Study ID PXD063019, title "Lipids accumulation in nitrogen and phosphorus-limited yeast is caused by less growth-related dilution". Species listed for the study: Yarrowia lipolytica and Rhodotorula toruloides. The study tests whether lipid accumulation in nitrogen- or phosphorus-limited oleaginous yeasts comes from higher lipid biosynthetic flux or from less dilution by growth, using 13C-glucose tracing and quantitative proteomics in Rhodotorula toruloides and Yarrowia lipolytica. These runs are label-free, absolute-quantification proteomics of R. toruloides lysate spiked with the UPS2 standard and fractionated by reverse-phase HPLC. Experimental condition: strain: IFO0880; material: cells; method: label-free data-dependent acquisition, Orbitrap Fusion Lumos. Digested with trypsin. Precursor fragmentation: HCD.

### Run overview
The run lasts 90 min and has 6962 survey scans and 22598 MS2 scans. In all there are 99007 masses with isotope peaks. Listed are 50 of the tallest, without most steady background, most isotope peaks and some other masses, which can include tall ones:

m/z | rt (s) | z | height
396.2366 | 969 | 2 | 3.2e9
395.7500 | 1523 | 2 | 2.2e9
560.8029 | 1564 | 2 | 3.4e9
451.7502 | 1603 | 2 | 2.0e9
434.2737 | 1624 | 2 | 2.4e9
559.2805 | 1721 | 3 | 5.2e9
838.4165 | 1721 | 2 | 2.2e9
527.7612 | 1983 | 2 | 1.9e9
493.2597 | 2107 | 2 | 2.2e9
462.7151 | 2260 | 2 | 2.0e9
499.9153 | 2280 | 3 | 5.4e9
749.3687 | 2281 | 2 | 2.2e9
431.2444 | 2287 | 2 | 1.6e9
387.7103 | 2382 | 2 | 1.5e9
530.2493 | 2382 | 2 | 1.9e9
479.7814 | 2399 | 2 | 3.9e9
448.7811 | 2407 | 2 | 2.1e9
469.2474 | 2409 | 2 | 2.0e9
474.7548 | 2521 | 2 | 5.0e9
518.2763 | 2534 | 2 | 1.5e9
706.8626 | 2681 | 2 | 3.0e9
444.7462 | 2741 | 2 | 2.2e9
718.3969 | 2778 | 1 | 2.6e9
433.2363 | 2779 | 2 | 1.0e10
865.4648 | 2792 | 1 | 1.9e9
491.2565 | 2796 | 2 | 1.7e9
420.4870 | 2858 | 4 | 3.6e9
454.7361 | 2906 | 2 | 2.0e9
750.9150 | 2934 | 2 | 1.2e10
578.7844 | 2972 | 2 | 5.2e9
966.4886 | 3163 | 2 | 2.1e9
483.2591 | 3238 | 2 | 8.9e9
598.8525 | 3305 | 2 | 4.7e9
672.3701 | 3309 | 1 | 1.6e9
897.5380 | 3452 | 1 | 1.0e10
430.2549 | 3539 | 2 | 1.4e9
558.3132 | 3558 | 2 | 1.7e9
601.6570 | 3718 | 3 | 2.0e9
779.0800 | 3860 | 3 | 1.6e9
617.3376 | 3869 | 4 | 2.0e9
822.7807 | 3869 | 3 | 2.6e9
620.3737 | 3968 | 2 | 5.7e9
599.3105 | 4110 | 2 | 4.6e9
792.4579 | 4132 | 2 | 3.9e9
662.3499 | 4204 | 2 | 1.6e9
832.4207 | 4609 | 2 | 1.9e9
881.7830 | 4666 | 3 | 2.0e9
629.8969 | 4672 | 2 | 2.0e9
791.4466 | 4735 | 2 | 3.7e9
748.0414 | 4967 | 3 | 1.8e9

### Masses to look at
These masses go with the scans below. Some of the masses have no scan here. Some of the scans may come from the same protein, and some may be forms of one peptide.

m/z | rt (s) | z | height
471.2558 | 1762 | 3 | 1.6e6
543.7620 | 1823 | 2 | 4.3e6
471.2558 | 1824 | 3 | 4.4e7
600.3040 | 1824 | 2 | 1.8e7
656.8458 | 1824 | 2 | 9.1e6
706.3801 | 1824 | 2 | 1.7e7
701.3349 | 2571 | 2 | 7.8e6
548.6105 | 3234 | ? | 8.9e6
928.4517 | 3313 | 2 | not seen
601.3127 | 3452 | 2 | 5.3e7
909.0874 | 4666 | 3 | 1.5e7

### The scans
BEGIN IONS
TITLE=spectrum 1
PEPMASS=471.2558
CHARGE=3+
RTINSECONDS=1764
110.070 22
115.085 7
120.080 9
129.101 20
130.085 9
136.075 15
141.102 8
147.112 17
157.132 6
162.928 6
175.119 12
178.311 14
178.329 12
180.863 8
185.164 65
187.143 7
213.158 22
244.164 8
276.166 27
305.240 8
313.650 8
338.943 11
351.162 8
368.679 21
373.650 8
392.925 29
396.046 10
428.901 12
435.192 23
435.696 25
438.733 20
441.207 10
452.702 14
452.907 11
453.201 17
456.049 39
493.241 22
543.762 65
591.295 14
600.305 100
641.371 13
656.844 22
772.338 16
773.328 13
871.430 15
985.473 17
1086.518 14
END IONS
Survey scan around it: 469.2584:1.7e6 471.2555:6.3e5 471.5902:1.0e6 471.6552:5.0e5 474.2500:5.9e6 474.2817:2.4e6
Labelled peaks: 129.101 [y1-H2O]; 130.085 [y1-NH3]; 147.112 [y1]; 185.164 [a2]; 213.158 [b2]; 244.164 [y2]; 493.241 [y9++]; 543.762 [y10++]; 591.295 [y11-H2O++]; 600.305 [y11++]; 641.371 [y6]; 656.844 [y12++]; 871.430 [y8]; 985.473 [y9]; 1086.518 [y10]
Hits:
1) VLLTNDDGRPSPK | 0.99
From: BY PROTMAP: gi|647396625|emb|CDR39064.1| RHTO0S04e00474g1_1 [Rhodosporidium toruloides] (FGENESH: predicted gene_9.336, A0A0K3CHD3)

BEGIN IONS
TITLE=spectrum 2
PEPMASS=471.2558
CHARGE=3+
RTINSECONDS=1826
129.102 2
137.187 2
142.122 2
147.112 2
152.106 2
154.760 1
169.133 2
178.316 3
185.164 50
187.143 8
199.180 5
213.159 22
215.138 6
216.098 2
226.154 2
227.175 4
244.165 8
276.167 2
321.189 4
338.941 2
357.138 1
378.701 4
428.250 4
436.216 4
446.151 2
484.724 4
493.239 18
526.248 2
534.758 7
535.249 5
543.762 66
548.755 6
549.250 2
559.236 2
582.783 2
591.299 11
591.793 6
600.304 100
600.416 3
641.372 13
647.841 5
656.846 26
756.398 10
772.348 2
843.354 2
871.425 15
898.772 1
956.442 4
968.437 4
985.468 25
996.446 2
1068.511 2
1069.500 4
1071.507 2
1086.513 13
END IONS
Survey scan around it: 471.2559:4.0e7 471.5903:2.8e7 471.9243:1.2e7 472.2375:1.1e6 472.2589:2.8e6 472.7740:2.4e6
Same precursor as scan 1. Recurring here: scan 1's y6, y8, y9, y9++, y10, y10++, y11++ and y12++.
Labelled peaks: 129.102 [y1-H2O]; 147.112 [y1]; 185.164 [a2]; 187.143 [LT-CO internal]; 199.180 [LL-CO internal]; 213.159 [b2]; 215.138 [LT internal]; 216.098 [TN internal]; 226.154 [y2-H2O]; 227.175 [LL internal]; 244.165 [y2]; 321.189 [y6++]; 378.701 [y7++]; 428.250 [y4]; 436.216 [y8++]; 446.151 [TNDD internal]; 484.724 [y9-NH3++]; 493.239 [y9++]; 534.758 [y10-H2O++]; 535.249 [y10-NH3++]; 543.762 [y10++]; 591.299 [y11-H2O++]; 591.793 [y11-NH3++]; 600.304 [y11++]; 641.372 [y6]; 647.841 [y12-H2O++]; 656.846 [y12++]; 756.398 [y7]; 871.425 [y8]; 968.437 [y9-NH3]; 985.468 [y9]; 1068.511 [y10-H2O]; 1069.500 [y10-NH3]; 1086.513 [y10]
Hits:
1) VLLTNDDGRPSPK | 0.99
From: BY PROTMAP: gi|647396625|emb|CDR39064.1| RHTO0S04e00474g1_1 [Rhodosporidium toruloides] (FGENESH: predicted gene_9.336, A0A0K3CHD3)

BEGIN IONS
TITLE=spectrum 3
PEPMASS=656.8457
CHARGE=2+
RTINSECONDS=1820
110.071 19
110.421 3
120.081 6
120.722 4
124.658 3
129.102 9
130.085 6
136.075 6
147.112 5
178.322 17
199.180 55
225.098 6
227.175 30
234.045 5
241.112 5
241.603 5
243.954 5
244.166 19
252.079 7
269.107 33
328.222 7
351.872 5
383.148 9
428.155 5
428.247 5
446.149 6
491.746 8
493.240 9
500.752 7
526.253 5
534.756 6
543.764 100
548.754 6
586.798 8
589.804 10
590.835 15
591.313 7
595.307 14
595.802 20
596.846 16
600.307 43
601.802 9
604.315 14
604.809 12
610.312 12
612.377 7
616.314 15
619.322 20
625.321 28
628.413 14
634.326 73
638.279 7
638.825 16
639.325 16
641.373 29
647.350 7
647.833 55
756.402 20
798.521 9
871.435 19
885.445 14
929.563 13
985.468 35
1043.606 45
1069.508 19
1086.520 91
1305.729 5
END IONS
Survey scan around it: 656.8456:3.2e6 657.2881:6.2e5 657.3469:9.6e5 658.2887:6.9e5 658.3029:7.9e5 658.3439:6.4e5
Compared with scan 1, this peptide measures about 99.07 Da lighter. Recurring here: scan 1's y2, y6, y8, y9, y9++, y10, y10++ and y11++.
Labelled peaks: 129.102 [y1-H2O]; 130.085 [y1-NH3]; 147.112 [y1]; 199.180 [a2]; 227.175 [b2]; 244.166 [y2]; 328.222 [b3]; 428.247 [y4]; 446.149 [TNDD internal]; 491.746 [b9++]; 493.240 [y9++]; 526.253 [b10-H2O++]; 534.756 [y10-H2O++]; 543.764 [y10++]; 600.307 [y11++]; 641.373 [y6]; 647.833 [parent-H2O++]; 756.402 [y7]; 871.435 [y8]; 885.445 [b8]; 985.468 [y9]; 1069.508 [b10]; 1086.520 [y10]
Hits:
1) LLTNDDGRPSPK | 0.99
From: BY PROTMAP: gi|647396625|emb|CDR39064.1| RHTO0S04e00474g1_1 [Rhodosporidium toruloides] (FGENESH: predicted gene_9.336, A0A0K3CHD3)

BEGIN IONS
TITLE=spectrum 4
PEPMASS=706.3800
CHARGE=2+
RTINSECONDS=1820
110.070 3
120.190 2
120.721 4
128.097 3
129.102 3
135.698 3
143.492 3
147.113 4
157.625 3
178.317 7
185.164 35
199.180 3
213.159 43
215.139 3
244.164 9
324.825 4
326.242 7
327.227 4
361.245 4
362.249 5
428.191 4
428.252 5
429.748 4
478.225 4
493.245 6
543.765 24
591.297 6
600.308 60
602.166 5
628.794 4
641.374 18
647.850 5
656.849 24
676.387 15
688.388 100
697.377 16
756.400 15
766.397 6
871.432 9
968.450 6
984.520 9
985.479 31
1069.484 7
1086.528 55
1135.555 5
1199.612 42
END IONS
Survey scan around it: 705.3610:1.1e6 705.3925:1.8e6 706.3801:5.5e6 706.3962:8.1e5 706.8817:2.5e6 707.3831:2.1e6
Same neutral mass as scan 1, at another charge. Recurring here: that scan's y6, y8, y9, y9++, y10, y10++, y11++ and y12++.
Labelled peaks: 129.102 [y1-H2O]; 147.113 [y1]; 185.164 [a2]; 213.159 [b2]; 215.139 [LT internal]; 244.164 [y2]; 326.242 [b3]; 428.252 [y4]; 493.245 [y9++]; 543.765 [y10++]; 591.297 [y11-H2O++]; 600.308 [y11++]; 641.374 [y6]; 647.850 [y12-H2O++]; 656.849 [y12++]; 697.377 [parent-H2O++]; 756.400 [y7]; 871.432 [y8]; 968.450 [y9-NH3]; 984.520 [b9]; 985.479 [y9]; 1069.484 [y10-NH3]; 1086.528 [y10]; 1199.612 [y11]
Hits:
1) VLLTNDDGRPSPK | 0.99
From: BY PROTMAP: gi|647396625|emb|CDR39064.1| RHTO0S04e00474g1_1 [Rhodosporidium toruloides] (FGENESH: predicted gene_9.336, A0A0K3CHD3)

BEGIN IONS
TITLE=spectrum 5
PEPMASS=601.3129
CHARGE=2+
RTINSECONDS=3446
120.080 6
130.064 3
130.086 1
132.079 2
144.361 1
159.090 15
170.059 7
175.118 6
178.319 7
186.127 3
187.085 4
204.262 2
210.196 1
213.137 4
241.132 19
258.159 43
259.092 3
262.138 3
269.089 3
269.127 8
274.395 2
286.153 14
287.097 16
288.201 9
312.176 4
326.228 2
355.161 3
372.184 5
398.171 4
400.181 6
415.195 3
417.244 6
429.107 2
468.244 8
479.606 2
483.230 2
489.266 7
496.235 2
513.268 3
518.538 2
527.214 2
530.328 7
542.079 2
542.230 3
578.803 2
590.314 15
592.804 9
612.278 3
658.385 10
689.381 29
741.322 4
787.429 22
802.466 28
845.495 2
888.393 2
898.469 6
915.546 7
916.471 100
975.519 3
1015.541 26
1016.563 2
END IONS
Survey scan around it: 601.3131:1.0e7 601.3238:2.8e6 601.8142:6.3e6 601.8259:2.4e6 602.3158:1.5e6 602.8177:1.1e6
Labelled peaks: 159.090 [immonium W]; 175.118 [y1]; 258.159 [a2]; 259.092 [EE internal]; 286.153 [b2]; 288.201 [y2]; 415.195 [b3]; 417.244 [y3]; 530.328 [y4]; 592.804 [parent-NH3++]; 658.385 [y5]; 787.429 [y6]; 898.469 [y7-H2O]; 916.471 [y7]; 1015.541 [y8]
Hits:
1) WVEEQLELR | 0.99
From: Acyltransferase ChoActase/COT/CPT (FGENESH: predicted gene_8.83, A0A0K3CIB6)
Likely interfering peptide: DGNLLVTGGLDK [z=2] - 262.138 [y2]; 287.097 [b3]; 400.181 [b4]; 489.266 [y5]; 513.268 [b5]; 590.314 [y6]; 689.381 [y7]; 802.466 [y8]; 915.546 [y9]

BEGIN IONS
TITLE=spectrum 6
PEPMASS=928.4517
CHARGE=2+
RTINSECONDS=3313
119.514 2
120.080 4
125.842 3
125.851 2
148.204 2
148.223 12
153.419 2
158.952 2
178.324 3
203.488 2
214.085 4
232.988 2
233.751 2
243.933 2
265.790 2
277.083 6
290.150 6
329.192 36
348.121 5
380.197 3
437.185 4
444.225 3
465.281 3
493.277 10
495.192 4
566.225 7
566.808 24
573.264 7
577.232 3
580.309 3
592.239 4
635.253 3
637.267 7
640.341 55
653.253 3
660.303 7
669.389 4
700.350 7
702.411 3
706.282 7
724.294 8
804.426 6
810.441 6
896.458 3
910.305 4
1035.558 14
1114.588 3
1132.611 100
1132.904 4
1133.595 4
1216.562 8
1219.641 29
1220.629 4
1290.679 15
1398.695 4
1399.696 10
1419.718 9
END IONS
Labelled peaks: 120.080 [immonium F]; 277.083 [M(ox)E internal]; 290.150 [b3]; 329.192 [y3]; 348.121 [M(ox)EA internal]; 437.185 [b4]; 444.225 [y4]; 493.277 [PPQGI internal]; 495.192 [AFM(ox)E internal]; 566.225 [b5]; 566.808 [y11++]; 573.264 [b6-CH4SO]; 637.267 [b6]; 640.341 [y6]; 706.282 [b7-H2O]; 724.294 [b7]; 810.441 [y8]; 896.458 [parent-CH4SO++]; 1035.558 [y10]; 1114.588 [y11-H2O]; 1132.611 [y11]; 1216.562 [b12]; 1219.641 [y12]; 1290.679 [y13]; 1419.718 [y14]
Hits:
1) AAFM(ox)EASPPQGIPVDGPR | 0.99
From: BY PROTMAP: gi|647396625|emb|CDR39064.1| RHTO0S04e00474g1_1 [Rhodosporidium toruloides] (FGENESH: predicted gene_9.336, A0A0K3CHD3)

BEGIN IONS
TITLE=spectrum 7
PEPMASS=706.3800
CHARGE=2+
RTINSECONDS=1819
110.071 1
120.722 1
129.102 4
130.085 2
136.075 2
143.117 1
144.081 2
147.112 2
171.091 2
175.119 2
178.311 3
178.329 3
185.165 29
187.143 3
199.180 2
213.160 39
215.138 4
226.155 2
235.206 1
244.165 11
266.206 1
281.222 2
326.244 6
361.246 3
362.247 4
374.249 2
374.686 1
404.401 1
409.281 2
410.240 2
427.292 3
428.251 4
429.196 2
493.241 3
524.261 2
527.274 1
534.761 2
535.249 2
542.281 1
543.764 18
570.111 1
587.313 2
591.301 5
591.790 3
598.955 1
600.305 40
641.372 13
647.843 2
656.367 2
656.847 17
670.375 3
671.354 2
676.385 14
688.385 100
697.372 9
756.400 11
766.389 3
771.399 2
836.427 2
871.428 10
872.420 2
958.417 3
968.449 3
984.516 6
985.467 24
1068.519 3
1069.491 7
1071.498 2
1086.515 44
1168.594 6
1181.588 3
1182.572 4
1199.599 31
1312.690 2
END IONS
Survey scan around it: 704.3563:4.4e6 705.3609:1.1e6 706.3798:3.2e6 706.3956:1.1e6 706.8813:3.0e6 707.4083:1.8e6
Same precursor as scan 4 and at about the same time. Recurring here: scan 4's y8, y9, y9++, y10, y10++, y11, y11++ and y12++.
Labelled peaks: 129.102 [y1-H2O]; 130.085 [y1-NH3]; 147.112 [y1]; 185.165 [a2]; 187.143 [LT-CO internal]; 213.160 [b2]; 215.138 [LT internal]; 226.155 [y2-H2O]; 244.165 [y2]; 326.244 [b3]; 409.281 [b4-H2O]; 410.240 [y4-H2O]; 427.292 [b4]; 428.251 [y4]; 493.241 [y9++]; 534.761 [y10-H2O++]; 535.249 [y10-NH3++]; 543.764 [y10++]; 591.301 [y11-H2O++]; 591.790 [y11-NH3++]; 600.305 [y11++]; 641.372 [y6]; 647.843 [y12-H2O++]; 656.367 [b6]; 656.847 [y12++]; 697.372 [parent-H2O++]; 756.400 [y7]; 871.428 [y8]; 968.449 [y9-NH3]; 984.516 [b9]; 985.467 [y9]; 1068.519 [y10-H2O]; 1069.491 [y10-NH3]; 1086.515 [y10]; 1168.594 [b11]; 1181.588 [y11-H2O]; 1182.572 [y11-NH3]; 1199.599 [y11]; 1312.690 [y12]
Hits:
1) VLLTNDDGRPSPK | 0.99
From: BY PROTMAP: gi|647396625|emb|CDR39064.1| RHTO0S04e00474g1_1 [Rhodosporidium toruloides] (FGENESH: predicted gene_9.336, A0A0K3CHD3)

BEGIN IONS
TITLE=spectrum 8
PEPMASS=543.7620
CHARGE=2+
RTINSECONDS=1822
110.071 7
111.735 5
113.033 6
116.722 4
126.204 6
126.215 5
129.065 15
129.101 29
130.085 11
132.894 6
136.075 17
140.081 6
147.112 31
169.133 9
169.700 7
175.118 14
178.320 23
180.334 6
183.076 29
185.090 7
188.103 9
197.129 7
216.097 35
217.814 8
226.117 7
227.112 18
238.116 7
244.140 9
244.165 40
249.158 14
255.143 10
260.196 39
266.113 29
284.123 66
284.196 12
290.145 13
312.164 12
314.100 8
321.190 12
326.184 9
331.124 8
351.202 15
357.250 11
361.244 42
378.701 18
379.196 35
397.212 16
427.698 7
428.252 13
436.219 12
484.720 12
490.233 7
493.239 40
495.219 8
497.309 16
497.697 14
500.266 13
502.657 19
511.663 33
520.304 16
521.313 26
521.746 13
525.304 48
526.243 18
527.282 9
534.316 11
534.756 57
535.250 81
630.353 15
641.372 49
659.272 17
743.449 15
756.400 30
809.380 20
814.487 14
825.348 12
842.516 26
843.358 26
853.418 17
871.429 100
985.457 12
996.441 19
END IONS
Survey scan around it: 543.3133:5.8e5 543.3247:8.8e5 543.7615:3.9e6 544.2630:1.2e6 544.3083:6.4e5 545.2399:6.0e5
Relative to scan 3, this peptide measures about 226.17 Da lighter. The two peak together, so the shorter may have broken off the longer in the ion source. Shared peaks include scan 3's y1, y2, y4, y6, y7, y8, y9 and y9++. Moved by the same mass: that scan's b8 to 659.272 (b6 here), b10 to 843.358 (b8 here).
Labelled peaks: 129.101 [y1-H2O]; 130.085 [y1-NH3]; 147.112 [y1]; 185.090 [PS internal]; 188.103 [a2]; 216.097 [b2]; 244.165 [y2]; 314.100 [b3-NH3]; 321.190 [y6++]; 331.124 [b3]; 378.701 [y7++]; 427.698 [y8-NH3++]; 428.252 [y4]; 436.219 [y8++]; 484.720 [y9-NH3++]; 493.239 [y9++]; 534.756 [parent-H2O++]; 535.250 [parent-NH3++]; 641.372 [y6]; 659.272 [b6]; 756.400 [y7]; 825.348 [b8-H2O]; 843.358 [b8]; 853.418 [y8-H2O]; 871.429 [y8]; 985.457 [y9]
Hits:
1) TNDDGRPSPK | 0.99
From: BY PROTMAP: gi|647396625|emb|CDR39064.1| RHTO0S04e00474g1_1 [Rhodosporidium toruloides] (FGENESH: predicted gene_9.336, A0A0K3CHD3)

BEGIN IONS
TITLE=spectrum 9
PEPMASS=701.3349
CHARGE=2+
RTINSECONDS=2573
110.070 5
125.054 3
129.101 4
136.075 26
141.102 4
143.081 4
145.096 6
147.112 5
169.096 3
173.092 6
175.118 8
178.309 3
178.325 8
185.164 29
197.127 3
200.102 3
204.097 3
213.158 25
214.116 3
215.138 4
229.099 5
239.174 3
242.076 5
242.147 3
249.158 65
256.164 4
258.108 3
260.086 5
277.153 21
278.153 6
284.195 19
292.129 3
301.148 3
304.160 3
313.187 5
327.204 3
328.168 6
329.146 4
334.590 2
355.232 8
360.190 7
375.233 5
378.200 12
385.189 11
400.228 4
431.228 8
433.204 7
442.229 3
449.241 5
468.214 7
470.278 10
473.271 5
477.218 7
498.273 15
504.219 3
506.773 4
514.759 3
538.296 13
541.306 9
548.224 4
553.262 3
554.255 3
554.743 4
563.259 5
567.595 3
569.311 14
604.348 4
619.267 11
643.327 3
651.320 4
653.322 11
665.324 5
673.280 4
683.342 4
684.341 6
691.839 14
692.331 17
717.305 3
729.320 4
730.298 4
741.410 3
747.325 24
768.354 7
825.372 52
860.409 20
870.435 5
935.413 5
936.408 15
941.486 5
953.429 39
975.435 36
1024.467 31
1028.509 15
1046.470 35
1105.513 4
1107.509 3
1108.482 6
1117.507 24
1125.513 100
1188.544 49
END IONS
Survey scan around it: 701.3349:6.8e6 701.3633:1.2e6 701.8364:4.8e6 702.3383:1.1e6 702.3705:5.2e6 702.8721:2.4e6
Labelled peaks: 136.075 [immonium Y]; 145.096 [TA-CO internal]; 173.092 [TA internal]; 175.118 [y1]; 197.127 [IT-H2O internal]; 200.102 [AQ internal]; 215.138 [IT internal]; 249.158 [a2]; 277.153 [b2]; 301.148 [TAQ internal]; 360.190 [b3-H2O]; 375.233 [y3]; 378.200 [b3]; 431.228 [b4-H2O]; 449.241 [b4]; 468.214 [y8-H2O++]; 477.218 [y8++]; 504.219 [y9-NH3++]; 538.296 [y4]; 554.255 [y10-H2O++]; 554.743 [y10-NH3++]; 563.259 [y10++]; 653.322 [y5]; 692.331 [parent-H2O++]; 768.354 [y6]; 825.372 [y7]; 935.413 [y8-H2O]; 936.408 [y8-NH3]; 953.429 [y8]; 1024.467 [y9]; 1107.509 [y10-H2O]; 1108.482 [y10-NH3]; 1125.513 [y10]
Hits:
1) YITAQGDDYSLR | 0.99
From: RHTO0S01e05116g1_1 (RHTO0S_01e05116g, A0A061ADQ5)
Likely interfering peptide: DGSISAEHGLGVMK [z=2] - 147.112 [y1]; 260.086 [b3]; 278.153 [y2]; 604.348 [y6]; 741.410 [y7]; 941.486 [y9]; 1028.509 [y10]

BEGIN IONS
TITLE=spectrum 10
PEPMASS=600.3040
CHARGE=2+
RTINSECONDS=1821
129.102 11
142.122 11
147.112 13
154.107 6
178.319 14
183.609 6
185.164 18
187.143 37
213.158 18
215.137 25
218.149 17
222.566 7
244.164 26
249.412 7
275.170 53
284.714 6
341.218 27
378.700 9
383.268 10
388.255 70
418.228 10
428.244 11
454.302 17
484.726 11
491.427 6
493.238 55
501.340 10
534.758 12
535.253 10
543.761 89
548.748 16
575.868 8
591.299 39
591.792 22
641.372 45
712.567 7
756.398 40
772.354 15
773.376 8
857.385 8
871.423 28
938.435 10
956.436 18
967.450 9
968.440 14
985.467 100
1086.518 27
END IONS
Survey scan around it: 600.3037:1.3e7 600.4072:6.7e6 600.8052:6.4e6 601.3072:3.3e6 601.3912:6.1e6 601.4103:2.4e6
Compared with scan 3, this peptide measures about 113.08 Da lighter. The two peak together, so the shorter may have broken off the longer in the ion source. Shared peaks include scan 3's y4, y6, y7, y8, y9, y9++, y10 and y10++. Moved by the same mass: scan 3's b3 to 215.137 (b2 here), b8 to 772.354 (b7 here), b10 to 956.436 (b9 here).
Labelled peaks: 129.102 [y1-H2O]; 147.112 [y1]; 187.143 [a2]; 215.137 [b2]; 244.164 [y2]; 378.700 [y7++]; 428.244 [y4]; 484.726 [y9-NH3++]; 493.238 [y9++]; 534.758 [y10-H2O++]; 535.253 [y10-NH3++]; 543.761 [y10++]; 591.299 [parent-H2O++]; 591.792 [parent-NH3++]; 641.372 [y6]; 756.398 [y7]; 772.354 [b7]; 871.423 [y8]; 938.435 [b9-H2O]; 956.436 [b9]; 967.450 [y9-H2O]; 968.440 [y9-NH3]; 985.467 [y9]; 1086.518 [y10]
Hits:
1) LTNDDGRPSPK | 0.99
From: BY PROTMAP: gi|647396625|emb|CDR39064.1| RHTO0S04e00474g1_1 [Rhodosporidium toruloides] (FGENESH: predicted gene_9.336, A0A0K3CHD3)

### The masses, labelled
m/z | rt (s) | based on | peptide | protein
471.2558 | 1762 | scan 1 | VLLTNDDGRPSPK | BY PROTMAP: gi|647396625|emb|CDR39064.1| RHTO0S04e00474g1_1 [Rhodosporidium toruloides] (A0A0K3CHD3)
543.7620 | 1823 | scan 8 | TNDDGRPSPK | BY PROTMAP: gi|647396625|emb|CDR39064.1| RHTO0S04e00474g1_1 [Rhodosporidium toruloides] (A0A0K3CHD3)
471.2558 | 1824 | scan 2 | VLLTNDDGRPSPK | BY PROTMAP: gi|647396625|emb|CDR39064.1| RHTO0S04e00474g1_1 [Rhodosporidium toruloides] (A0A0K3CHD3)
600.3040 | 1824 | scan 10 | LTNDDGRPSPK | BY PROTMAP: gi|647396625|emb|CDR39064.1| RHTO0S04e00474g1_1 [Rhodosporidium toruloides] (A0A0K3CHD3)
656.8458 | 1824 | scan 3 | LLTNDDGRPSPK | BY PROTMAP: gi|647396625|emb|CDR39064.1| RHTO0S04e00474g1_1 [Rhodosporidium toruloides] (A0A0K3CHD3)
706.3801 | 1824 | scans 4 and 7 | VLLTNDDGRPSPK | BY PROTMAP: gi|647396625|emb|CDR39064.1| RHTO0S04e00474g1_1 [Rhodosporidium toruloides] (A0A0K3CHD3)
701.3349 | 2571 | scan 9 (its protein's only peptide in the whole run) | YITAQGDDYSLR | RHTO0S01e05116g1_1 (A0A061ADQ5) (rests on one peptide)
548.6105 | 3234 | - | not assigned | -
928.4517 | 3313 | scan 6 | AAFM(ox)EASPPQGIPVDGPR | BY PROTMAP: gi|647396625|emb|CDR39064.1| RHTO0S04e00474g1_1 [Rhodosporidium toruloides] (A0A0K3CHD3)
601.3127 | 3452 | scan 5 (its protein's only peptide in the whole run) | WVEEQLELR | Acyltransferase ChoActase/COT/CPT (A0A0K3CIB6) (rests on one peptide)
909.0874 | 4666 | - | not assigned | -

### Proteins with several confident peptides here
- Scans 1, 2, 3, 4, 6, 7, 8 and 10: 5 peptides of BY PROTMAP: gi|647396625|emb|CDR39064.1| RHTO0S04e00474g1_1 [Rhodosporidium toruloides] (FGENESH: predicted gene_9.336, A0A0K3CHD3). These scans cover residues 13-25 and 329-346 of its 349 residues.